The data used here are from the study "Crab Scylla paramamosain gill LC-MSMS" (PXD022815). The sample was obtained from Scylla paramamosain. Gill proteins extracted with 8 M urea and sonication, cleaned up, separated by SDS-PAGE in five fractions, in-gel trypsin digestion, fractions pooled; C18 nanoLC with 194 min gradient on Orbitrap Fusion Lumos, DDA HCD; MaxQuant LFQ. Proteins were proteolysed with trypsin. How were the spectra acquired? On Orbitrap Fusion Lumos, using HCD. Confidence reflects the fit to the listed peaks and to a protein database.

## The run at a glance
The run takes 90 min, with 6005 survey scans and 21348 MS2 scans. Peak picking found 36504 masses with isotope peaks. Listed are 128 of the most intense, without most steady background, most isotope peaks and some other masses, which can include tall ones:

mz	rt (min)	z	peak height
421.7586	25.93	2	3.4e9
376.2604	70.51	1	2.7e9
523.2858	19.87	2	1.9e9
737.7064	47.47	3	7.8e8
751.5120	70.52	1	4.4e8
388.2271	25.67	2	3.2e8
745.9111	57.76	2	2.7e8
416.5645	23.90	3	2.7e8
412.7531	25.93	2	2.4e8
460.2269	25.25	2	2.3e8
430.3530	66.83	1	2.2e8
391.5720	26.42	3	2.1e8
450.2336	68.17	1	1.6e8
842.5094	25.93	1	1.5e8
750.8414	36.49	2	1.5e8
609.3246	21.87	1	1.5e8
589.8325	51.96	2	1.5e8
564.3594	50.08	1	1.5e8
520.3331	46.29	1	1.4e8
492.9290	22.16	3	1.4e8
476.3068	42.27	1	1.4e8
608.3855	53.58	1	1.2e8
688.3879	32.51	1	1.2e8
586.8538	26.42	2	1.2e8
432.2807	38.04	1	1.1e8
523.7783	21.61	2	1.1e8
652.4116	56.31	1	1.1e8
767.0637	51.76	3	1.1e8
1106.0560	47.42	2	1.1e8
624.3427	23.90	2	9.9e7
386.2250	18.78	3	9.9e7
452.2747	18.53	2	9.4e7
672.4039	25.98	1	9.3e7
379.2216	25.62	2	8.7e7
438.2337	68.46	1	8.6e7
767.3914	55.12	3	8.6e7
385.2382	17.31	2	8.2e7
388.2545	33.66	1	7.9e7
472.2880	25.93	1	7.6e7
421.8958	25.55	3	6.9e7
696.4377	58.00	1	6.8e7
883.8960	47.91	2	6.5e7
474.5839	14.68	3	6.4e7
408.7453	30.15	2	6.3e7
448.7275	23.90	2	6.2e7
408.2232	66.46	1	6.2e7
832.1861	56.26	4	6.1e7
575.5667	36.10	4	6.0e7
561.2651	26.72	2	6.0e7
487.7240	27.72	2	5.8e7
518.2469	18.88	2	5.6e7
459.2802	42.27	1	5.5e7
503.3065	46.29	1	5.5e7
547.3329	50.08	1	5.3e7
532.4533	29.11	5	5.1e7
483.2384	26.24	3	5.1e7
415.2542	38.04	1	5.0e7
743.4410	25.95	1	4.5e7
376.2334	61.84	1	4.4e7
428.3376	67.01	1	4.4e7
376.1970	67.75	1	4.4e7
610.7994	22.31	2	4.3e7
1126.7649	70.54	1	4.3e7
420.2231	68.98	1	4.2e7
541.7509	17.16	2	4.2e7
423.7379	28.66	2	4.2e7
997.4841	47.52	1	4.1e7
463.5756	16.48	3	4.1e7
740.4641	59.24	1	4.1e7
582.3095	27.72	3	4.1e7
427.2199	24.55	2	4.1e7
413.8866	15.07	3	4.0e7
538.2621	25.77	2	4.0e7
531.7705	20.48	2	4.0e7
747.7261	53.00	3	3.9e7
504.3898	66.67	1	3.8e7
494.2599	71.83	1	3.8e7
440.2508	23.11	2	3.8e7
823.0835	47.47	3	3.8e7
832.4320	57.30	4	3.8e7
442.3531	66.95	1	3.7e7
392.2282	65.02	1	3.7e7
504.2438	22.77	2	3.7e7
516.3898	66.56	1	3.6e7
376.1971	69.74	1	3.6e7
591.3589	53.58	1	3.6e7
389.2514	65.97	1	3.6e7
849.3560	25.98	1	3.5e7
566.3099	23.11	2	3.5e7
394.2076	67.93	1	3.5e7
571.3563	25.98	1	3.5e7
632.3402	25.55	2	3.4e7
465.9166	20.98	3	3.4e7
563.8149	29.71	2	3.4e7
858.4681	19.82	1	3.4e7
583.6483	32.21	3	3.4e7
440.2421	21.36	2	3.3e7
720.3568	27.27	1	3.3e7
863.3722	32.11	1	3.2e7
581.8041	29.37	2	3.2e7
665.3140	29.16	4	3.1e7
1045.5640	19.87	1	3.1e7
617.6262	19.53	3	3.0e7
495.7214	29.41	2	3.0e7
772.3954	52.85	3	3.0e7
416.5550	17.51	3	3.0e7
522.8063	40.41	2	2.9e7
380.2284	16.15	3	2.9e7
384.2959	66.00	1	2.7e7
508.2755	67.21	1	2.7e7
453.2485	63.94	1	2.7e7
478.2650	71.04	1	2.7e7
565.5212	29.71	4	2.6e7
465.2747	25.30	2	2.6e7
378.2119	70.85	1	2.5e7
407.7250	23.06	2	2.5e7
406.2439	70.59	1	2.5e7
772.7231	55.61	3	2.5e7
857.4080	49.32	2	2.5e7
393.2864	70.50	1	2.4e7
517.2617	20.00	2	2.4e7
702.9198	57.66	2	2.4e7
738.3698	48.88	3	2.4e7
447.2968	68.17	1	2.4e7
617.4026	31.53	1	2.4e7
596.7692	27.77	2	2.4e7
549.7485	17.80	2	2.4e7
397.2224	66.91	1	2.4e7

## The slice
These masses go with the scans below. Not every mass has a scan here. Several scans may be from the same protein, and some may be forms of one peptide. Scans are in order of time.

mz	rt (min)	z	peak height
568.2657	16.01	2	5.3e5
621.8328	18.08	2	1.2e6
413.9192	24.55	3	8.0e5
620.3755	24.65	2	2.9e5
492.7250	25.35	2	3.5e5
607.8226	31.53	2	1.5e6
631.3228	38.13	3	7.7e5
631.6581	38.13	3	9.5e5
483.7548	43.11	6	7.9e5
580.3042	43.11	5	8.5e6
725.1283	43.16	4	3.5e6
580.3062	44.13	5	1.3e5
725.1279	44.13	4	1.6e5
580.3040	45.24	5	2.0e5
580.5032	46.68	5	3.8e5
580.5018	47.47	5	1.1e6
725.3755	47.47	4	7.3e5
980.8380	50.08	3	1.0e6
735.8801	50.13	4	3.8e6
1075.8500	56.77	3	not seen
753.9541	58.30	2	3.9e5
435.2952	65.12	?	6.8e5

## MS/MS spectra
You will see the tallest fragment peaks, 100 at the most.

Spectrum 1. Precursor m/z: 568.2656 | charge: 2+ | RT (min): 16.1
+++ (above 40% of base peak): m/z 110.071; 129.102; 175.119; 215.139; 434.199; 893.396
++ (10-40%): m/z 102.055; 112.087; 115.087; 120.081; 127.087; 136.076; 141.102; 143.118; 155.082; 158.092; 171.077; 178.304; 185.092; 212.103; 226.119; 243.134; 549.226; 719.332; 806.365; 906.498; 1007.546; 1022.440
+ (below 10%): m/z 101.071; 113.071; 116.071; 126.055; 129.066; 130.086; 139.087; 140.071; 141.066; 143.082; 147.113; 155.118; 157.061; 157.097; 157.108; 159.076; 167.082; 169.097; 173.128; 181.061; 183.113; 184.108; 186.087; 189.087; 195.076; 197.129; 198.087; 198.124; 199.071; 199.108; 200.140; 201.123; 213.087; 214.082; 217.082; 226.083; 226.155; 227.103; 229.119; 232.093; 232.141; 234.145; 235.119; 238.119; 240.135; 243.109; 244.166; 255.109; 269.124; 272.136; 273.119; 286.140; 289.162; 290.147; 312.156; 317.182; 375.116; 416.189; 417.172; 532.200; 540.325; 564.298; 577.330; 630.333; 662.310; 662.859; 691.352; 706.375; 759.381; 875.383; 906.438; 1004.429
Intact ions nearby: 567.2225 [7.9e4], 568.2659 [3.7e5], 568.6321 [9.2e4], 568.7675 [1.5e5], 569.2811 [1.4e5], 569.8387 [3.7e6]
Marked peaks: y(1)+ at 175.119, y(2)+ at 290.147, y(4)+ at 434.199, y(5)+ at 549.226, y(6)+ at 662.310, y(7)+ at 719.332, y(8)+ at 806.365, y(9)+ at 893.396, y(10)+ at 1022.440, b(2)+ at 243.134, y(1)-H2O+ at 157.108, y(1)-NH3+ at 158.092, y(2)-H2O+ at 272.136, y(2)-NH3+ at 273.119, y(4)-H2O+ at 416.189, y(4)-NH3+ at 417.172, y(5)-NH3+ at 532.200, y(9)-H2O+ at 875.383, y(10)-H2O+ at 1004.429, b(3)-H2O+ at 312.156, a(2)+ at 215.139, internal SSG-H2O at 214.082, internal SSG at 232.093, internal GLD at 286.140, internal DGSD at 375.116, Imm-E at 102.055, Imm-R-NH3 at 112.087
Candidates: {"IESSGLDGSDR": "99%"}
Protein: Nidogen (O3P69_001683, A0AAW0V3S5)

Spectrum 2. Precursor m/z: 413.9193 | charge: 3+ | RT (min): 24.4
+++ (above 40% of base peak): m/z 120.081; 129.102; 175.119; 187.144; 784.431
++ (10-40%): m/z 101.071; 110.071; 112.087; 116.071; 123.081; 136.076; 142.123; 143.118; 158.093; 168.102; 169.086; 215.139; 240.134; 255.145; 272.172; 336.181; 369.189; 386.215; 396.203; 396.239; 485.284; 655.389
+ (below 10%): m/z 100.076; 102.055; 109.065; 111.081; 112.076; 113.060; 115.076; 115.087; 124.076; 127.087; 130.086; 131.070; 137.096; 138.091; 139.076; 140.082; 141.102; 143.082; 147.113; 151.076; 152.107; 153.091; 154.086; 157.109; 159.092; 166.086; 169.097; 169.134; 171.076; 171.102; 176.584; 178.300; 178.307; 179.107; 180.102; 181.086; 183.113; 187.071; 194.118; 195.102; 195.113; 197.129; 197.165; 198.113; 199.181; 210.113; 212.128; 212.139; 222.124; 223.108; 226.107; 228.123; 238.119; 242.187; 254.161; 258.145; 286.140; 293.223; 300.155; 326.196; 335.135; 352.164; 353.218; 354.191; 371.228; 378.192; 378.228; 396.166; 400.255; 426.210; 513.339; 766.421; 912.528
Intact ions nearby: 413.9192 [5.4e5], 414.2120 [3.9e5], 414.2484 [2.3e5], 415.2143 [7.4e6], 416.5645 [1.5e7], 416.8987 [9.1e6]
Marked peaks: y(1)+ at 175.119, y(2)+ at 272.172, y(3)+ at 386.215, y(4)+ at 485.284, y(6)+ at 655.389, y(7)+ at 784.431, y(8)+ at 912.528, b(2)+ at 215.139, y(1)-H2O+ at 157.109, y(1)-NH3+ at 158.093, y(2)-H2O+ at 254.161, y(2)-NH3+ at 255.145, y(3)-NH3+ at 369.189, y(7)-H2O+ at 766.421, b(2)-H2O+ at 197.129, a(2)+ at 187.144, internal EGL at 300.155, internal IKE-H2O at 353.218, internal IKE at 371.228, Imm-E at 102.055, Imm-R-NH3 at 112.087
Candidates: {"TIIKEGLVNPR": "99%"}
Protein: Nidogen (O3P69_001683, A0AAW0V3S5)

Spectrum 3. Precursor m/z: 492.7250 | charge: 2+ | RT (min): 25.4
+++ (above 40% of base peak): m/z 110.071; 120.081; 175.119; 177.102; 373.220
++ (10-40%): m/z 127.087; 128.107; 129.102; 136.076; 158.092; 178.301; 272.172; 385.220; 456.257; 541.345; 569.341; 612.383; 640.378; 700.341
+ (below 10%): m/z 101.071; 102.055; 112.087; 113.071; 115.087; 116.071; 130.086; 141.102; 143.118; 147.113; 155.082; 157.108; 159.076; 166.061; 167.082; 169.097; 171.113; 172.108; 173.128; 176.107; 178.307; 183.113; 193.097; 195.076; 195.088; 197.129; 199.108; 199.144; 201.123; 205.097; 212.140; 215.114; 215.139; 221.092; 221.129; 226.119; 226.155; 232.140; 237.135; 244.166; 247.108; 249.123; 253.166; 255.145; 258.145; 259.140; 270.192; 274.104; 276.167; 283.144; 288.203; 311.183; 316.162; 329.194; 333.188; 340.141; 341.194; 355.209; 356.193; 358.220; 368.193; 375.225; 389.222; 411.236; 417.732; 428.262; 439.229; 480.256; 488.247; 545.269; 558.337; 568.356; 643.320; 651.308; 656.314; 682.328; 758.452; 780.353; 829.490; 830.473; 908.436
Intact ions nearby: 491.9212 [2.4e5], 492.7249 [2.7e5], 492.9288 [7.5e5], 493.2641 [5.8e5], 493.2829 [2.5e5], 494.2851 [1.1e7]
Marked peaks: y(1)+ at 175.119, y(2)+ at 276.167, y(3)+ at 373.220, y(4)+ at 488.247, y(5)+ at 651.308, y(6)+ at 780.353, b(2)+ at 205.097, y(1)-H2O+ at 157.108, y(1)-NH3+ at 158.092, y(2)-NH3+ at 259.140, y(3)-H2O+ at 355.209, y(3)-NH3+ at 356.193, a(2)+ at 177.102, Imm-E at 102.055, Imm-R-NH3 at 112.087, Imm-F at 120.081, Imm-Y at 136.076
Candidates: {"GFEYDPTR": "99%"}
Protein: Nidogen (O3P69_001683, A0AAW0V3S5)
Further peaks fit a co-eluting peptide: IRDAIAHGYFTGR (3+, m/z 492.93): y(2)+ at 232.140, b(2)+ at 270.192, y(3)+ at 333.188, b(3)+ at 385.220, b(4)+ at 456.257, y(4)+ at 480.256, b(5)+ at 569.341, b(6)+ at 640.378, y(5)+ at 643.320, y(6)+ at 700.341, y(8)+ at 908.436

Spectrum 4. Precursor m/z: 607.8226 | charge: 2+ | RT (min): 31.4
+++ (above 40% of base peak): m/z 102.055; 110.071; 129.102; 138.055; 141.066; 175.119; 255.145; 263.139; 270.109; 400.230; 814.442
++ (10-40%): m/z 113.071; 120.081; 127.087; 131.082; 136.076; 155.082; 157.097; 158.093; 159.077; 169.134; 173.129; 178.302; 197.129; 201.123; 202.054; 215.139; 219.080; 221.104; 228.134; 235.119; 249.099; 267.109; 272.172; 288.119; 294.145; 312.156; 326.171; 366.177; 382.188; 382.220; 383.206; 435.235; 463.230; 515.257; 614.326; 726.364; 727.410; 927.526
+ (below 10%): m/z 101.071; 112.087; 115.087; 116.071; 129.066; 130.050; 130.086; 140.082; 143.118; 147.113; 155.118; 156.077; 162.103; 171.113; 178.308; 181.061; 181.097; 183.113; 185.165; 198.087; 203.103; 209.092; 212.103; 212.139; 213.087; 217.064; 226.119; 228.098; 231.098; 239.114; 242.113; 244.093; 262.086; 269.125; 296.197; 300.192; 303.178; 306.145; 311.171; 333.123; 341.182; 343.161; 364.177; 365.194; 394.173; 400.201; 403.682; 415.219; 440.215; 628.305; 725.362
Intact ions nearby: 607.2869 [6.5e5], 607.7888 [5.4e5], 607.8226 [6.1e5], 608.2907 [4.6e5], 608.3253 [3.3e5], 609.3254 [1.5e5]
Marked peaks: y(1)+ at 175.119, y(2)+ at 272.172, y(3)+ at 400.230, y(4)+ at 515.257, y(5)+ at 614.326, y(6)+ at 727.410, y(7)+ at 814.442, y(8)+ at 927.526, b(2)+ at 159.077, b(3)+ at 288.119, y(1)-NH3+ at 158.093, y(2)-NH3+ at 255.145, y(3)-H2O+ at 382.220, y(3)-NH3+ at 383.206, b(2)-H2O+ at 141.066, b(3)-H2O+ at 270.109, a(2)+ at 131.082, internal SLV at 300.192, internal VDQ at 343.161, internal SLVD at 415.219, internal VDQP at 440.215, Imm-Q at 101.071, Imm-E at 102.055, Imm-R-NH3 at 112.087
Candidates: {"GTEISLVDQPR": "99%"}
Protein: Nidogen (O3P69_001683, A0AAW0V3S5)

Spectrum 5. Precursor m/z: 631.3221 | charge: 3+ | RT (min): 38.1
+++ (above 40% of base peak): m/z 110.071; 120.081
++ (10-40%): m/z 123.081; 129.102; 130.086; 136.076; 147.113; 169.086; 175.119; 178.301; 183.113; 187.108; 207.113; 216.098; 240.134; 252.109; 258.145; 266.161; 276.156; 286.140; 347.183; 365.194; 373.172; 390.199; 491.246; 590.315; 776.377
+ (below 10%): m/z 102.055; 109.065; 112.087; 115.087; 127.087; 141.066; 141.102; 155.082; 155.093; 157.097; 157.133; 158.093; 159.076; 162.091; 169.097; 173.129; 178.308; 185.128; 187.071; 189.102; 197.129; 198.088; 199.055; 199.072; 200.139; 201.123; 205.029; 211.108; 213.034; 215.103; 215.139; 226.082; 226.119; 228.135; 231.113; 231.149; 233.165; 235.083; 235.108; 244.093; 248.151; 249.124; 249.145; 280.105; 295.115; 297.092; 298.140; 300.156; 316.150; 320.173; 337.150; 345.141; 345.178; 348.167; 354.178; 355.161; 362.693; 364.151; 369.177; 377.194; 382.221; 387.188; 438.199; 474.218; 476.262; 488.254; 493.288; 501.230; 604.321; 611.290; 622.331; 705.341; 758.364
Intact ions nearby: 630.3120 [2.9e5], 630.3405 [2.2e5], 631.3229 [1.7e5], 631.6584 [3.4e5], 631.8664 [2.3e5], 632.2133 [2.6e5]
Marked peaks: y(1)+ at 147.113, y(2)+ at 276.156, y(3)+ at 390.199, y(4)+ at 491.246, y(5)+ at 590.315, y(6)+ at 705.341, y(7)+ at 776.377, b(2)+ at 228.135, b(3)+ at 365.194, b(4)+ at 493.288, b(5)+ at 622.331, y(1)-H2O+ at 129.102, y(1)-NH3+ at 130.086, y(2)-H2O+ at 258.145, y(3)-NH3+ at 373.172, y(4)-NH3+ at 474.218, y(7)-H2O+ at 758.364, b(2)-NH3+ at 211.108, b(3)-H2O+ at 347.183, b(3)-NH3+ at 348.167, b(4)-NH3+ at 476.262, b(5)-H2O+ at 604.321, a(2)+ at 200.139, internal IA-CO at 157.133, internal AD-CO at 159.076, internal VT-CO at 173.129, internal VT-H2O at 183.113, internal IA at 185.128, internal AD at 187.071, internal DV-CO at 187.108, internal TN-H2O at 198.088, internal VT at 201.123, internal FS-CO at 207.113, internal DV at 215.103, internal TN at 216.098, internal NE-H2O at 226.082, internal FS at 235.108, internal NE at 244.093, internal NH at 252.109, internal HK at 266.161, internal ADV at 286.140, internal DVT-H2O at 298.140, internal IAD at 300.156, internal DVT at 316.150, internal TNE at 345.141, internal EFS at 364.151, internal ADVT at 387.188, Imm-E at 102.055, Imm-H at 110.071, Imm-F at 120.081
Candidates: {"LNHKEFSFIADVTNEK": "99%"}
Protein: Tyrosinase copper-binding domain-containing protein (O3P69_015327, A0AAW0T6A2)

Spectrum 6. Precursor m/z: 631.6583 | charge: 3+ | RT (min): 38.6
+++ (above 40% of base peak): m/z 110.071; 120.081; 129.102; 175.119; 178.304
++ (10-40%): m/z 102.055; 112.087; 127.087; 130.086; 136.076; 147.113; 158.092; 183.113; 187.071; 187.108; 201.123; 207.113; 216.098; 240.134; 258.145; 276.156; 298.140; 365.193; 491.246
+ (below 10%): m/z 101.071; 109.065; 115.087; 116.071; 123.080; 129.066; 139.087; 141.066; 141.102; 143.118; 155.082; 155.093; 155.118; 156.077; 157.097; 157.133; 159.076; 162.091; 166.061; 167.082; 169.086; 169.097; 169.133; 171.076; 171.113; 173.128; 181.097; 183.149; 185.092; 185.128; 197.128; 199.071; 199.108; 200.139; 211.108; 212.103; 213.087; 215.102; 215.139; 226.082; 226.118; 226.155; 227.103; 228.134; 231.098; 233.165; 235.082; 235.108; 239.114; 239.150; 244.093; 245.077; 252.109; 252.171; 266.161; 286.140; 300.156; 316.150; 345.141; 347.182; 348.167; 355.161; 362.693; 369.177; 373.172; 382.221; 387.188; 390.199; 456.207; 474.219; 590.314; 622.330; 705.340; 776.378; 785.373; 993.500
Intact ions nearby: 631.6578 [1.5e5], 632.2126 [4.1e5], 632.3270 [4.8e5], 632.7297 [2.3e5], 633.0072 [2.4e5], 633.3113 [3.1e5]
Marked peaks: y(1)+ at 147.113, y(2)+ at 276.156, y(3)+ at 390.199, y(4)+ at 491.246, y(5)+ at 590.314, y(6)+ at 705.340, y(7)+ at 776.378, b(2)+ at 228.134, b(3)+ at 365.193, b(5)+ at 622.330, y(1)-H2O+ at 129.102, y(1)-NH3+ at 130.086, y(2)-H2O+ at 258.145, y(3)-NH3+ at 373.172, y(4)-NH3+ at 474.219, b(2)-NH3+ at 211.108, b(3)-H2O+ at 347.182, b(3)-NH3+ at 348.167, a(2)+ at 200.139, internal ADV at 286.140, internal DVT-H2O at 298.140, internal IAD at 300.156, internal DVT at 316.150, internal TNE at 345.141, internal ADVT at 387.188, Imm-E at 102.055, Imm-H at 110.071, Imm-F at 120.081
Candidates: {"LNHKEFSFIADVTNEK at M+1": "99%"}
Protein: Tyrosinase copper-binding domain-containing protein (O3P69_015327, A0AAW0T6A2)

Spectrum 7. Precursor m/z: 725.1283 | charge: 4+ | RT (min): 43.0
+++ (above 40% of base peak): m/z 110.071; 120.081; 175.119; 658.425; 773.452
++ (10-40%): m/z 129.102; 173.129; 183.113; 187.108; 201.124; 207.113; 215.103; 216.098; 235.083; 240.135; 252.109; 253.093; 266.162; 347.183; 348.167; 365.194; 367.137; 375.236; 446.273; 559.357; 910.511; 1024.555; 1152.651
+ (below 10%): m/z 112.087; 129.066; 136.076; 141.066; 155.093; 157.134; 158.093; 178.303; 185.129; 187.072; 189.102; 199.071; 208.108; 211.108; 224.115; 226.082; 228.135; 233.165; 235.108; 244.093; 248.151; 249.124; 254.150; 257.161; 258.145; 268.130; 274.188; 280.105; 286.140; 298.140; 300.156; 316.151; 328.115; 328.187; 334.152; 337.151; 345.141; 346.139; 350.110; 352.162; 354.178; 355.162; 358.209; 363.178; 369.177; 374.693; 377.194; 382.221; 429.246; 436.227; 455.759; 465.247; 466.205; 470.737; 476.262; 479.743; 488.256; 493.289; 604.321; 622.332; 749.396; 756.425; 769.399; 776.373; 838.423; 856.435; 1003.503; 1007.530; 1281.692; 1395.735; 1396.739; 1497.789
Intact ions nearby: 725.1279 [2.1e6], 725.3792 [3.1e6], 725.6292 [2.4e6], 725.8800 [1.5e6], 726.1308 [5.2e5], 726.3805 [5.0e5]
Relative to scan 5, this peptide measures about 1005.54 Da heavier. Recurring here: scan 5's b(2)+, b(3)+, b(4)+ and b(5)+. Shifted by that mass: scan 5's y(1)+ to 1152.651 (y(10)+ here), y(2)+ to 1281.692 (y(11)+ here), y(3)+ to 1395.735 (y(12)+ here).
Marked peaks: y(1)+ at 175.119, y(2)+ at 274.188, y(3)+ at 375.236, y(4)+ at 446.273, y(5)+ at 559.357, y(6)+ at 658.425, y(7)+ at 773.452, y(8)+ at 910.511, y(8)++ at 455.759, y(9)+ at 1024.555, y(10)+ at 1152.651, y(11)+ at 1281.692, y(12)+ at 1395.735, b(2)+ at 228.135, b(3)+ at 365.194, b(4)+ at 493.289, b(5)+ at 622.332, b(6)+ at 769.399, b(7)+ at 856.435, b(8)+ at 1003.503, y(1)-NH3+ at 158.093, y(2)-NH3+ at 257.161, y(3)-NH3+ at 358.209, y(4)-NH3+ at 429.246, y(7)-NH3+ at 756.425, y(9)-NH3+ at 1007.530, b(2)-NH3+ at 211.108, b(3)-H2O+ at 347.183, b(3)-NH3+ at 348.167, b(4)-NH3+ at 476.262, b(5)-H2O+ at 604.321, b(7)-H2O+ at 838.423, internal IA-CO at 157.134, internal VT-CO at 173.129, internal VT-H2O at 183.113, internal IA at 185.129, internal AD at 187.072, internal DV-CO at 187.108, internal VT at 201.124, internal FS-CO at 207.113, internal DV at 215.103, internal TN at 216.098, internal NH-CO at 224.115, internal NE-H2O at 226.082, internal FS at 235.108, internal KE-H2O at 240.135, internal NE at 244.093, internal NH at 252.109, internal HD at 253.093, internal KE at 258.145, internal HK at 266.162, internal ADV at 286.140, internal DVT-H2O at 298.140, internal IAD at 300.156, internal DVT at 316.151, internal DVL at 328.187, internal TNE at 345.141, internal HDV at 352.162, internal NHD at 367.137, internal HDVL at 465.247, internal NHDV at 466.205, Imm-H at 110.071, Imm-R-NH3 at 112.087, Imm-F at 120.081, y(12)+ iso1 at 1396.739
Candidates: {"LNHKEFSFIADVTNEKNHDVLATVR": "99%"}
Protein: Tyrosinase copper-binding domain-containing protein (O3P69_015327, A0AAW0T6A2)

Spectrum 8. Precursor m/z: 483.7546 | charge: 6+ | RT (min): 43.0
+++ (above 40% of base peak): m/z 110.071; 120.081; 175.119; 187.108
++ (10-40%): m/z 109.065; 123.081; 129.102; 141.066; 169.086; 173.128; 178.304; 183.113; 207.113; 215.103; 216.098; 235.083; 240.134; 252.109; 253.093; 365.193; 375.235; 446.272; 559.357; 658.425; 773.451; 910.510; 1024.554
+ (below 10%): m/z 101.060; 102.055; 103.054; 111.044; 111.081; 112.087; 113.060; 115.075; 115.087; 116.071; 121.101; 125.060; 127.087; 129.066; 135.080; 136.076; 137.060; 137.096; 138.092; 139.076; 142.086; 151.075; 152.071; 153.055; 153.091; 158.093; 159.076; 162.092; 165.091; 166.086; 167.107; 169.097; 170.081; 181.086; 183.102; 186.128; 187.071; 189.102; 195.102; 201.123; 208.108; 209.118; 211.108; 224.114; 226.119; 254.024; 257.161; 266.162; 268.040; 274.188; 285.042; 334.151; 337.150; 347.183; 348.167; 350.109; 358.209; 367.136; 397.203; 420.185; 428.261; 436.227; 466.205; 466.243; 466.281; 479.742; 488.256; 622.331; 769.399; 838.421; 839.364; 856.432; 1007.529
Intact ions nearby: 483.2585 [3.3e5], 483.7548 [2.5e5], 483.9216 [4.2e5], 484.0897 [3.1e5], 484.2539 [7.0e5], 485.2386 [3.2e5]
The same neutral mass as scan 7, in a different charge state and at about the same time. The peaks in common include that scan's y(2)+, y(3)+, y(4)+, y(5)+, y(6)+, y(7)+, y(8)+ and y(9)+.
Marked peaks: y(1)+ at 175.119, y(2)+ at 274.188, y(3)+ at 375.235, y(4)+ at 446.272, y(5)+ at 559.357, y(6)+ at 658.425, y(7)+ at 773.451, y(8)+ at 910.510, y(9)+ at 1024.554, b(3)+ at 365.193, b(3)++ at 183.102, b(5)+ at 622.331, b(6)+ at 769.399, b(7)+ at 856.432, y(1)-NH3+ at 158.093, y(2)-NH3+ at 257.161, y(3)-NH3+ at 358.209, y(4)-H2O+ at 428.261, y(9)-NH3+ at 1007.529, b(2)-NH3+ at 211.108, b(3)-H2O+ at 347.183, b(3)-NH3+ at 348.167, b(7)-H2O+ at 838.421, internal AD-CO at 159.076, internal VT-CO at 173.128, internal VT-H2O at 183.113, internal AD at 187.071, internal DV-CO at 187.108, internal VT at 201.123, internal DV at 215.103, internal TN at 216.098, internal NH-CO at 224.114, internal NH at 252.109, internal HD at 253.093, internal HK at 266.162, internal NHD at 367.136, internal NHDV at 466.205, Imm-E at 102.055, Imm-H at 110.071, Imm-R-NH3 at 112.087, Imm-F at 120.081
Candidates: {"LNHKEFSFIADVTNEKNHDVLATVR": "99%"}
Protein: Tyrosinase copper-binding domain-containing protein (O3P69_015327, A0AAW0T6A2)

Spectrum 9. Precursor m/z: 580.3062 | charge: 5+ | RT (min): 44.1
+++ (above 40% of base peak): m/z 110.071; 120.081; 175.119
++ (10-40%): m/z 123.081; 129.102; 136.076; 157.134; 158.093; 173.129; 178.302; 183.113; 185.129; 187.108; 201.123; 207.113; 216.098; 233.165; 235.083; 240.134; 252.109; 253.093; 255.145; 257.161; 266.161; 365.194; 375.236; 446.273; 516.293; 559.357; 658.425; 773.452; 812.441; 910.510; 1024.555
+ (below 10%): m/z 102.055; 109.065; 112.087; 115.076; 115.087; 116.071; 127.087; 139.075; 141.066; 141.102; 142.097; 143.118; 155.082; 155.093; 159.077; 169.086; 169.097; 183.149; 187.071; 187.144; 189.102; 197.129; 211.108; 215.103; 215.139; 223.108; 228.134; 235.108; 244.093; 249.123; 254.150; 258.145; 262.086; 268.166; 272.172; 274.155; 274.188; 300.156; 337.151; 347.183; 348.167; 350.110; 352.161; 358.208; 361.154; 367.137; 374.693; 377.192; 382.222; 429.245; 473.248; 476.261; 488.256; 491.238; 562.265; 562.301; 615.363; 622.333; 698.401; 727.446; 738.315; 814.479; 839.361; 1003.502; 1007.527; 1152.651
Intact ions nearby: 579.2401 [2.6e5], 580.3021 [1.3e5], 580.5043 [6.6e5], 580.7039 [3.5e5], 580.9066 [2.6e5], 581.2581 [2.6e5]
Same neutral mass as scan 7, at another charge. Shared peaks include scan 7's y(3)+, y(4)+, y(5)+, y(6)+, y(7)+, y(8)+, y(9)+ and y(10)+.
Marked peaks: y(1)+ at 175.119, y(2)+ at 274.188, y(3)+ at 375.236, y(4)+ at 446.273, y(5)+ at 559.357, y(6)+ at 658.425, y(7)+ at 773.452, y(8)+ at 910.510, y(9)+ at 1024.555, y(10)+ at 1152.651, b(2)+ at 228.134, b(3)+ at 365.194, b(5)+ at 622.333, b(8)+ at 1003.502, y(1)-NH3+ at 158.093, y(2)-NH3+ at 257.161, y(3)-NH3+ at 358.208, y(4)-NH3+ at 429.245, y(9)-NH3+ at 1007.527, b(2)-NH3+ at 211.108, b(3)-H2O+ at 347.183, b(3)-NH3+ at 348.167, b(4)-NH3+ at 476.261, internal IA-CO at 157.134, internal AD-CO at 159.077, internal VT-CO at 173.129, internal VT-H2O at 183.113, internal IA at 185.129, internal AD at 187.071, internal DV-CO at 187.108, internal VT at 201.123, internal FS-CO at 207.113, internal DV at 215.103, internal TN at 216.098, internal FS at 235.108, internal KE-H2O at 240.134, internal NE at 244.093, internal NH at 252.109, internal HD at 253.093, internal KE at 258.145, internal HK at 266.161, internal IAD at 300.156, internal HDV at 352.161, internal NHD at 367.137, Imm-E at 102.055, Imm-H at 110.071, Imm-R-NH3 at 112.087, Imm-F at 120.081
Candidates: {"LNHKEFSFIADVTNEKNHDVLATVR": "99%"}
Protein: Tyrosinase copper-binding domain-containing protein (O3P69_015327, A0AAW0T6A2)

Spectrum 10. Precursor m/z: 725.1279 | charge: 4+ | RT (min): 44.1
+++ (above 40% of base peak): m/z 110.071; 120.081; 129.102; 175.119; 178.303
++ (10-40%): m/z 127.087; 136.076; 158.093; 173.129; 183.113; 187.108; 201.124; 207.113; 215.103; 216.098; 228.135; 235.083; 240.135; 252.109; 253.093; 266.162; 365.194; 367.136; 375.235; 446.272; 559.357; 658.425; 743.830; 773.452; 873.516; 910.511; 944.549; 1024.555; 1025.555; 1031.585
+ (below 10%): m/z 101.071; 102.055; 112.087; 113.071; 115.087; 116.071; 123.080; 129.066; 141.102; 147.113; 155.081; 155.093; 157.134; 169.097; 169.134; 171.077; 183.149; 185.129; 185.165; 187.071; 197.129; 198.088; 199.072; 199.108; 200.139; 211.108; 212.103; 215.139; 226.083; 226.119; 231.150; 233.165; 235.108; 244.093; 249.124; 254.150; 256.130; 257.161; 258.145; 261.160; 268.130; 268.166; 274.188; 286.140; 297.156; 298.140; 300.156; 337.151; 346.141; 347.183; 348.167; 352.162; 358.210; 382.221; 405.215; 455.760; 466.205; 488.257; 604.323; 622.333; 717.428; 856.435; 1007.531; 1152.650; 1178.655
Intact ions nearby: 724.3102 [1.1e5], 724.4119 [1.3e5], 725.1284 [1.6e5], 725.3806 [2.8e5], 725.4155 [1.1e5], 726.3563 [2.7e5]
Same neutral mass as scan 8, at another charge. The peaks in common include scan 8's y(2)+, y(3)+, y(4)+, y(5)+, y(6)+, y(7)+, y(8)+ and y(9)+.
Marked peaks: y(1)+ at 175.119, y(2)+ at 274.188, y(3)+ at 375.235, y(4)+ at 446.272, y(5)+ at 559.357, y(6)+ at 658.425, y(7)+ at 773.452, y(8)+ at 910.511, y(8)++ at 455.760, y(9)+ at 1024.555, y(10)+ at 1152.650, b(2)+ at 228.135, b(3)+ at 365.194, b(5)+ at 622.333, b(7)+ at 856.435, y(1)-NH3+ at 158.093, y(2)-NH3+ at 257.161, y(3)-NH3+ at 358.210, y(9)-NH3+ at 1007.531, b(2)-NH3+ at 211.108, b(3)-H2O+ at 347.183, b(3)-NH3+ at 348.167, b(5)-H2O+ at 604.323, a(2)+ at 200.139, internal IA-CO at 157.134, internal VT-CO at 173.129, internal VT-H2O at 183.113, internal IA at 185.129, internal AD at 187.071, internal DV-CO at 187.108, internal TN-H2O at 198.088, internal VT at 201.124, internal FS-CO at 207.113, internal DV at 215.103, internal TN at 216.098, internal NE-H2O at 226.083, internal FI-CO at 233.165, internal FS at 235.108, internal KE-H2O at 240.135, internal NE at 244.093, internal NH at 252.109, internal HD at 253.093, internal KE at 258.145, internal FI at 261.160, internal HK at 266.162, internal ADV at 286.140, internal IAD at 300.156, internal HDV at 352.162, internal NHD at 367.136, internal KEF at 405.215, internal NHDV at 466.205, Imm-E at 102.055, Imm-H at 110.071, Imm-R-NH3 at 112.087, Imm-F at 120.081, y(9)+ iso1 at 1025.555
Candidates: {"LNHKEFSFIADVTNEKNHDVLATVR": "99%"}
Protein: Tyrosinase copper-binding domain-containing protein (O3P69_015327, A0AAW0T6A2)

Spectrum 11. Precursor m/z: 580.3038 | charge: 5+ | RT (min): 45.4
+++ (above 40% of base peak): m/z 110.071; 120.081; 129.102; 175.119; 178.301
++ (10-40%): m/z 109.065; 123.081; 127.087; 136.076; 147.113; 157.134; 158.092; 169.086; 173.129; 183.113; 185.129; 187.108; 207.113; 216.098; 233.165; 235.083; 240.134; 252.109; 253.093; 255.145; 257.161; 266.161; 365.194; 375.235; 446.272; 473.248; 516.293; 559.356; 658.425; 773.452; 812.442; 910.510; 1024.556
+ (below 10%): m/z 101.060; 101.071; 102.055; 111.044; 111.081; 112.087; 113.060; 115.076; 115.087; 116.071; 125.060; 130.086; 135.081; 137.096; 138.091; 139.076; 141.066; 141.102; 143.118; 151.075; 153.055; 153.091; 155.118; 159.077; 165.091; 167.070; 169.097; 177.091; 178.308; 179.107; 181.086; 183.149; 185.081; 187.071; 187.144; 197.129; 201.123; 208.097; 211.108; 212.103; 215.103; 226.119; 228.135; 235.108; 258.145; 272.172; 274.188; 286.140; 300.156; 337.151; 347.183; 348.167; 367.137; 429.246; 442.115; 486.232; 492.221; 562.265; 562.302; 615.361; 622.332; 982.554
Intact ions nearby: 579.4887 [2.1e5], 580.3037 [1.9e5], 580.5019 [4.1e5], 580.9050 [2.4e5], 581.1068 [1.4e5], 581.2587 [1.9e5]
Same neutral mass as scan 10, at another charge. Shared peaks include that scan's y(2)+, y(3)+, y(4)+, y(5)+, y(6)+, y(7)+, y(8)+ and y(9)+.
Marked peaks: y(1)+ at 175.119, y(2)+ at 274.188, y(3)+ at 375.235, y(4)+ at 446.272, y(5)+ at 559.356, y(6)+ at 658.425, y(7)+ at 773.452, y(8)+ at 910.510, y(9)+ at 1024.556, b(2)+ at 228.135, b(3)+ at 365.194, b(5)+ at 622.332, y(1)-NH3+ at 158.092, y(2)-NH3+ at 257.161, y(4)-NH3+ at 429.246, b(2)-NH3+ at 211.108, b(3)-H2O+ at 347.183, b(3)-NH3+ at 348.167, internal ADV at 286.140, internal IAD at 300.156, internal NHD at 367.137, internal NEKN at 486.232, Imm-E at 102.055, Imm-H at 110.071, Imm-R-NH3 at 112.087, Imm-F at 120.081
Candidates: {"LNHKEFSFIADVTNEKNHDVLATVR": "99%"}
Protein: Tyrosinase copper-binding domain-containing protein (O3P69_015327, A0AAW0T6A2)

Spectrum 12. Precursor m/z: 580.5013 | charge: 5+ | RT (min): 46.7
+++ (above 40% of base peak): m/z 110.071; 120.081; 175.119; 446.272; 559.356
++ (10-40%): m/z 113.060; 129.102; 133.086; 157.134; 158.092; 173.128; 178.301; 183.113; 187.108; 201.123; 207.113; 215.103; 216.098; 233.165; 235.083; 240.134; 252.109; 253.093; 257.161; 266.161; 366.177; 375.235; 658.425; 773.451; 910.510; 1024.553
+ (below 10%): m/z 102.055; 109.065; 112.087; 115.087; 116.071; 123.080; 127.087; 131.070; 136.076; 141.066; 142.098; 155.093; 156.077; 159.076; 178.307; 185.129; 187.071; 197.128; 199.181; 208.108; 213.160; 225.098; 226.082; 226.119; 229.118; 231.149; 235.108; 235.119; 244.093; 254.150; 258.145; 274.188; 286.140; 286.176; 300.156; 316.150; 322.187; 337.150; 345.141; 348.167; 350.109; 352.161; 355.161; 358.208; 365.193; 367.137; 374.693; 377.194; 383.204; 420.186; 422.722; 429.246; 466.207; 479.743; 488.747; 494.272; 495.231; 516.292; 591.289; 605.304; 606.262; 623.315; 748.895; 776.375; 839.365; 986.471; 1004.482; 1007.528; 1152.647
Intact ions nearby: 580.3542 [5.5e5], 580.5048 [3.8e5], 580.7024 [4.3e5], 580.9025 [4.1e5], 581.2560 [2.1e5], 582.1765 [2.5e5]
Against scan 9, the neutral mass is about 0.98 Da heavier. Shared peaks include that scan's y(3)+, y(4)+, y(5)+, y(6)+, y(7)+, y(8)+, y(9)+ and y(10)+. Shifted by that mass: scan 9's b(3)+ to 366.177, b(5)+ to 623.315, b(8)+ to 1004.482.
Marked peaks: y(1)+ at 175.119, y(2)+ at 274.188, y(3)+ at 375.235, y(4)+ at 446.272, y(5)+ at 559.356, y(6)+ at 658.425, y(7)+ at 773.451, y(8)+ at 910.510, y(9)+ at 1024.553, y(10)+ at 1152.647, y(13)++ at 748.895, b(2)+ at 229.118, b(3)+ at 366.177, b(4)+ at 494.272, b(5)+ at 623.315, b(8)+ at 1004.482, y(1)-NH3+ at 158.092, y(2)-NH3+ at 257.161, y(3)-NH3+ at 358.208, y(4)-NH3+ at 429.246, y(9)-NH3+ at 1007.528, b(3)-H2O+ at 348.167, b(5)-H2O+ at 605.304, b(8)-H2O+ at 986.471, a(2)+ at 201.123, internal IA-CO at 157.134, internal AD-CO at 159.076, internal IA at 185.129, internal AD at 187.071, internal DV-CO at 187.108, internal FS-CO at 207.113, internal VL at 213.160, internal DV at 215.103, internal TN at 216.098, internal N[+0.9840]H-CO at 225.098, internal NE-H2O at 226.082, internal FS at 235.108, internal KE-H2O at 240.134, internal NE at 244.093, internal NH at 252.109, internal N[+0.9840]H at 253.093, internal KE at 258.145, internal HK at 266.161, internal ADV at 286.140, internal LAT at 286.176, internal IAD at 300.156, internal DVT at 316.150, internal TNE at 345.141, internal HDV at 352.161, internal NHD at 367.137, internal NHDV at 466.207, internal KNHD at 495.231, Imm-E at 102.055, Imm-H at 110.071, Imm-R-NH3 at 112.087, Imm-F at 120.081
Candidates: {"LN[+0.9840]HKEFSFIADVTNEKNHDVLATVR": "95%"}
Protein: Tyrosinase copper-binding domain-containing protein (O3P69_015327, A0AAW0T6A2)

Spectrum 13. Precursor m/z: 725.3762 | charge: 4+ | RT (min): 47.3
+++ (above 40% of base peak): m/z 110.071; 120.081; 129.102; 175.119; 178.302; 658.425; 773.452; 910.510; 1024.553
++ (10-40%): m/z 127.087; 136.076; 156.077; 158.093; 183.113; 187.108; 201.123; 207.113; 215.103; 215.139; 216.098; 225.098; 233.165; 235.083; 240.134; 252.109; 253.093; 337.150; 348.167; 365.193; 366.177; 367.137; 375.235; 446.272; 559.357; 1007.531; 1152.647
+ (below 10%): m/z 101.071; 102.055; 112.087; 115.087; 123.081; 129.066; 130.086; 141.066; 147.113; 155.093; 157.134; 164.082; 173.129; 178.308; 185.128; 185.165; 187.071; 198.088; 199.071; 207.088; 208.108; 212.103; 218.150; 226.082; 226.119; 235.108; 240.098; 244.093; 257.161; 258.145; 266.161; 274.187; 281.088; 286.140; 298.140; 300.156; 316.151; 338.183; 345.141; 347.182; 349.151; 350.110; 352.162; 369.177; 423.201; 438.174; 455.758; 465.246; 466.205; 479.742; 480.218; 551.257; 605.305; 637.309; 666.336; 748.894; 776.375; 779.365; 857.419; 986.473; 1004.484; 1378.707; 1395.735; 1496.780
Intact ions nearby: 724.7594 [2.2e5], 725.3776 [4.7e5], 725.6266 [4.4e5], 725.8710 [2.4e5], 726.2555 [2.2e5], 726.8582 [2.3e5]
Same neutral mass as scan 12, at another charge. The peaks in common include scan 12's y(4)+, y(5)+, y(6)+, y(7)+, y(8)+, y(9)+, y(10)+ and y(13)++.
Marked peaks: y(1)+ at 175.119, y(2)+ at 274.187, y(3)+ at 375.235, y(4)+ at 446.272, y(5)+ at 559.357, y(6)+ at 658.425, y(7)+ at 773.452, y(8)+ at 910.510, y(8)++ at 455.758, y(9)+ at 1024.553, y(10)+ at 1152.647, y(12)+ at 1395.735, y(13)+ at 1496.780, y(13)++ at 748.894, b(3)+ at 366.177, b(7)+ at 857.419, b(8)+ at 1004.484, y(1)-NH3+ at 158.093, y(2)-NH3+ at 257.161, y(9)-NH3+ at 1007.531, y(12)-NH3+ at 1378.707, b(3)-H2O+ at 348.167, b(3)-NH3+ at 349.151, b(5)-H2O+ at 605.305, b(8)-H2O+ at 986.473, a(2)+ at 201.123, a(3)+ at 338.183, internal IA-CO at 157.134, internal IA at 185.128, internal AD at 187.071, internal DV-CO at 187.108, internal TN-H2O at 198.088, internal FS-CO at 207.113, internal DV at 215.103, internal TN at 216.098, internal N[+0.9840]H-CO at 225.098, internal NE-H2O at 226.082, internal FS at 235.108, internal KE-H2O at 240.134, internal NE at 244.093, internal NH at 252.109, internal N[+0.9840]H at 253.093, internal KE at 258.145, internal HK at 266.161, internal ADV at 286.140, internal DVT-H2O at 298.140, internal IAD at 300.156, internal DVT at 316.151, internal TNE at 345.141, internal HDV at 352.162, internal NHD at 367.137, internal HDVL at 465.246, internal NHDV at 466.205, Imm-E at 102.055, Imm-H at 110.071, Imm-R-NH3 at 112.087, Imm-F at 120.081
Candidates: {"LN[+0.9840]HKEFSFIADVTNEKNHDVLATVR": "90%"}
Protein: Tyrosinase copper-binding domain-containing protein (O3P69_015327, A0AAW0T6A2)

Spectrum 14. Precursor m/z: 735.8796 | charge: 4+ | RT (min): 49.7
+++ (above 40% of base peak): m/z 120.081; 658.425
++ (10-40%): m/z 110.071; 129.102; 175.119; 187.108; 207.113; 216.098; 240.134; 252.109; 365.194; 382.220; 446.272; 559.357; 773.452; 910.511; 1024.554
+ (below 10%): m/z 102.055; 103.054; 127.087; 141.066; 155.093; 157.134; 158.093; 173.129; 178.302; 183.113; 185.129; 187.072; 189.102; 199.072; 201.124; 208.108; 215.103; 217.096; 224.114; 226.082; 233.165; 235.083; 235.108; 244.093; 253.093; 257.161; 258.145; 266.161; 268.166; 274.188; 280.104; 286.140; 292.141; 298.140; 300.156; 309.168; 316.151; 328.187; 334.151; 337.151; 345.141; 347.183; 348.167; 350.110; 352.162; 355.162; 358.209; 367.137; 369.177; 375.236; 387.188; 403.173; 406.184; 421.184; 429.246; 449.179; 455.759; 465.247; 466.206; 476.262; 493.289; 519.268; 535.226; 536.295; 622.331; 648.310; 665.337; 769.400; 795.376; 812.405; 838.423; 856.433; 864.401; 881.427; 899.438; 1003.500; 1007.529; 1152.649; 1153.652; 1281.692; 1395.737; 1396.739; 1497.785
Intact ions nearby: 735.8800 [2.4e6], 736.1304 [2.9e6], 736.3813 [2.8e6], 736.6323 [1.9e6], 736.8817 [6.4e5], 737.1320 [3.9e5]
Against scan 9, this peptide measures about 42.99 Da heavier. Recurring here: that scan's y(3)+, y(4)+, y(5)+, y(6)+, y(7)+, y(8)+, y(9)+ and y(10)+. Shifted by that mass: that scan's b(5)+ to 665.337.
Marked peaks: y(1)+ at 175.119, y(2)+ at 274.188, y(3)+ at 375.236, y(4)+ at 446.272, y(5)+ at 559.357, y(6)+ at 658.425, y(7)+ at 773.452, y(8)+ at 910.511, y(8)++ at 455.759, y(9)+ at 1024.554, y(10)+ at 1152.649, y(11)+ at 1281.692, y(12)+ at 1395.737, b(3)+ at 365.194, b(4)+ at 536.295, b(5)+ at 665.337, b(6)+ at 812.405, b(7)+ at 899.438, y(1)-NH3+ at 158.093, y(2)-NH3+ at 257.161, y(3)-NH3+ at 358.209, y(4)-NH3+ at 429.246, y(9)-NH3+ at 1007.529, b(3)-H2O+ at 347.183, b(3)-NH3+ at 348.167, b(4)-NH3+ at 519.268, b(5)-NH3+ at 648.310, b(6)-NH3+ at 795.376, b(7)-H2O+ at 881.427, internal IA-CO at 157.134, internal VT-CO at 173.129, internal VT-H2O at 183.113, internal IA at 185.129, internal AD at 187.072, internal DV-CO at 187.108, internal VT at 201.124, internal FS-CO at 207.113, internal DV at 215.103, internal TN at 216.098, internal FS-H2O at 217.096, internal NH-CO at 224.114, internal NE-H2O at 226.082, internal FS at 235.108, internal EK-H2O at 240.134, internal NE at 244.093, internal NH at 252.109, internal HD at 253.093, internal EK at 258.145, internal ADV at 286.140, internal DVT-H2O at 298.140, internal IAD at 300.156, internal HK[+43.0058] at 309.168, internal DVT at 316.151, internal DVL at 328.187, internal TNE at 345.141, internal HDV at 352.162, internal NHD at 367.137, internal ADVT at 387.188, internal HDVL at 465.247, internal NHDV at 466.206, Imm-E at 102.055, Imm-H at 110.071, Imm-F at 120.081, y(10)+ iso1 at 1153.652, y(12)+ iso1 at 1396.739
Candidates: {"LNHK[+43.0058]EFSFIADVTNEKNHDVLATVR": "85%", "none of these": "15%"}
Protein: Tyrosinase copper-binding domain-containing protein (O3P69_015327, A0AAW0T6A2)

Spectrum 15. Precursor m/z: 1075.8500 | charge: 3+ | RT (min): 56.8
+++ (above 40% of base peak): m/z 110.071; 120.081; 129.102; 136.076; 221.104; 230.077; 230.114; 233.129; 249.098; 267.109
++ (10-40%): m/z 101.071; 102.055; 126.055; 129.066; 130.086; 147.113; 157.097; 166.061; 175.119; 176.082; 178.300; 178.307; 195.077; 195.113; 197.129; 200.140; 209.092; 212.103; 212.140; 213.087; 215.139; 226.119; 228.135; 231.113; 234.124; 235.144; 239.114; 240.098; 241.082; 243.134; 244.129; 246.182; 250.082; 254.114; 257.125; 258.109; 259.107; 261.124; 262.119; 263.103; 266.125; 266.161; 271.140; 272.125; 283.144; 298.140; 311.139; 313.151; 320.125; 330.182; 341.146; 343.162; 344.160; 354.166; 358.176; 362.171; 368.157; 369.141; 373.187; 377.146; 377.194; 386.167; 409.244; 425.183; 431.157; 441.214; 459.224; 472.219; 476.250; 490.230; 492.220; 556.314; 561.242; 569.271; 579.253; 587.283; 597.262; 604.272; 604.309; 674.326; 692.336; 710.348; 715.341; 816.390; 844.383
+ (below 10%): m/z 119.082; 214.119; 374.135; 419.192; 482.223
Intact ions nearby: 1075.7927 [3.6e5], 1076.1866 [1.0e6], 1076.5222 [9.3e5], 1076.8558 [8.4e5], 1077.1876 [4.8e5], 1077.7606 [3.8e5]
Marked peaks: y(1)+ at 147.113, y(2)+ at 246.182, y(3)+ at 409.244, y(4)+ at 556.314, b(2)+ at 267.109, b(5)+ at 597.262, b(6)+ at 710.348, y(1)-H2O+ at 129.102, y(1)-NH3+ at 130.086, b(2)-H2O+ at 249.098, b(3)-H2O+ at 377.194, b(4)-H2O+ at 492.220, b(5)-H2O+ at 579.253, b(6)-H2O+ at 692.336, a(1)+ at 102.055, a(2)+ at 239.114, a(5)+ at 569.271, internal GVN at 271.140, internal DGV at 272.125, internal FDG at 320.125, internal NID at 343.162, internal PYT-H2O at 344.160, internal PPY at 358.176, internal PYT at 362.171, internal QQE-H2O at 368.157, internal DNF at 377.146, internal QQE at 386.167, internal FDGV at 419.192, internal NFY at 425.183, internal PPYT at 459.224, internal PYTQ at 490.230, internal PPYTQ at 587.283, internal PPYTQQ at 715.341, Imm-Q at 101.071, Imm-H at 110.071, Imm-F at 120.081, Imm-Y at 136.076
Candidates: {"EHKDSLPPYTQQELEFDGVNIDNFYVK": "90%"}
Protein: Tyrosinase copper-binding domain-containing protein (O3P69_015327, A0AAW0T6A2)

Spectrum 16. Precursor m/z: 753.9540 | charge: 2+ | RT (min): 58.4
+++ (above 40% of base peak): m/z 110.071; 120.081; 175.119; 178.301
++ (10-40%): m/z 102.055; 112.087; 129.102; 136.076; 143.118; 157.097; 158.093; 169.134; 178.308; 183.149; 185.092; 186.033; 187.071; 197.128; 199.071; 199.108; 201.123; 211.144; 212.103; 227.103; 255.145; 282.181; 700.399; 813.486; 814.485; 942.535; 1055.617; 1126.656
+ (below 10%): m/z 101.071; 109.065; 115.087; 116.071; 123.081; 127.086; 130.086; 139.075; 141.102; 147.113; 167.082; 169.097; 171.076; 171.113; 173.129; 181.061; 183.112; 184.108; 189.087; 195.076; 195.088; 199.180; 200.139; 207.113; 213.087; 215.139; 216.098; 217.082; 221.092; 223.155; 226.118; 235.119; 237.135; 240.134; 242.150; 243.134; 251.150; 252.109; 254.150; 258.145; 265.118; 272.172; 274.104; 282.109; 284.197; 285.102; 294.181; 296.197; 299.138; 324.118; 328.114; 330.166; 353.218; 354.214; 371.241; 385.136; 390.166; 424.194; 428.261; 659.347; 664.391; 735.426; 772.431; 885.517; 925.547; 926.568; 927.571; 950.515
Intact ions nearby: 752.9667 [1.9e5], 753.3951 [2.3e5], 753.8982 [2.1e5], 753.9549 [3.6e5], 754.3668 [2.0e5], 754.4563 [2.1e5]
Marked peaks: y(1)+ at 175.119, y(2)+ at 272.172, y(6)+ at 659.347, y(7)+ at 772.431, y(8)+ at 885.517, y(9)+ at 942.535, y(10)+ at 1055.617, y(11)+ at 1126.656, b(2)+ at 171.113, y(1)-NH3+ at 158.093, y(2)-NH3+ at 255.145, a(2)+ at 143.118, Imm-R-NH3 at 112.087
Candidates: {"AVPLALGLISVSNPR": "99%"}
Protein: 26S proteasome non-ATPase regulatory subunit 2 (O3P69_003812, A0AAW0UEZ0)

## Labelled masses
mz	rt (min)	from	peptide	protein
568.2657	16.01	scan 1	IESSGLDGSDR	Nidogen (A0AAW0V3S5)
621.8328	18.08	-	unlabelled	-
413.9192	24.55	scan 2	TIIKEGLVNPR	Nidogen (A0AAW0V3S5)
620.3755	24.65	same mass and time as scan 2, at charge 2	TIIKEGLVNPR	Nidogen (A0AAW0V3S5)
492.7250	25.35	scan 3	GFEYDPTR	Nidogen (A0AAW0V3S5)
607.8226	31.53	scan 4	GTEISLVDQPR	Nidogen (A0AAW0V3S5)
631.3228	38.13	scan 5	LNHKEFSFIADVTNEK	Tyrosinase copper-binding domain-containing protein (A0AAW0T6A2)
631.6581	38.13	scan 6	LNHKEFSFIADVTNEK at M+1	Tyrosinase copper-binding domain-containing protein (A0AAW0T6A2)
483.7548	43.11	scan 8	LNHKEFSFIADVTNEKNHDVLATVR	Tyrosinase copper-binding domain-containing protein (A0AAW0T6A2)
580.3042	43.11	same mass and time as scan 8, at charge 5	LNHKEFSFIADVTNEKNHDVLATVR	Tyrosinase copper-binding domain-containing protein (A0AAW0T6A2)
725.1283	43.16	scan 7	LNHKEFSFIADVTNEKNHDVLATVR	Tyrosinase copper-binding domain-containing protein (A0AAW0T6A2)
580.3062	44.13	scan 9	LNHKEFSFIADVTNEKNHDVLATVR	Tyrosinase copper-binding domain-containing protein (A0AAW0T6A2)
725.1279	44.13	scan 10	LNHKEFSFIADVTNEKNHDVLATVR	Tyrosinase copper-binding domain-containing protein (A0AAW0T6A2)
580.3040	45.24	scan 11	LNHKEFSFIADVTNEKNHDVLATVR	Tyrosinase copper-binding domain-containing protein (A0AAW0T6A2)
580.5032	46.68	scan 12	LN[+0.9840]HKEFSFIADVTNEKNHDVLATVR	Tyrosinase copper-binding domain-containing protein (A0AAW0T6A2)
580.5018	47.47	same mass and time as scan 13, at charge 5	LN[+0.9840]HKEFSFIADVTNEKNHDVLATVR	Tyrosinase copper-binding domain-containing protein (A0AAW0T6A2)
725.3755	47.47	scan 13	LN[+0.9840]HKEFSFIADVTNEKNHDVLATVR	Tyrosinase copper-binding domain-containing protein (A0AAW0T6A2)
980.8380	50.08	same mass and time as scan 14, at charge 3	LNHK[+43.0058]EFSFIADVTNEKNHDVLATVR	Tyrosinase copper-binding domain-containing protein (A0AAW0T6A2)
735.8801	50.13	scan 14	LNHK[+43.0058]EFSFIADVTNEKNHDVLATVR	Tyrosinase copper-binding domain-containing protein (A0AAW0T6A2)
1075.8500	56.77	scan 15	EHKDSLPPYTQQELEFDGVNIDNFYVK	Tyrosinase copper-binding domain-containing protein (A0AAW0T6A2)
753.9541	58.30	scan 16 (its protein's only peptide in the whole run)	AVPLALGLISVSNPR	26S proteasome non-ATPase regulatory subunit 2 (A0AAW0UEZ0) (rests on one peptide)
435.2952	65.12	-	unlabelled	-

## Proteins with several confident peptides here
- Scans 1, 2, 3 and 4: 4 peptides of Nidogen (O3P69_001683, A0AAW0V3S5). These scans cover residues 663-673, 947-954, 1393-1403 and 1426-1436 of its 1592 residues.
- Scans 5, 6, 7, 8, 9, 10, 11, 12, 13, 14 and 15: 3 peptides of Tyrosinase copper-binding domain-containing protein (O3P69_015327, A0AAW0T6A2). These scans cover residues 416-442 and 478-502 of its 674 residues.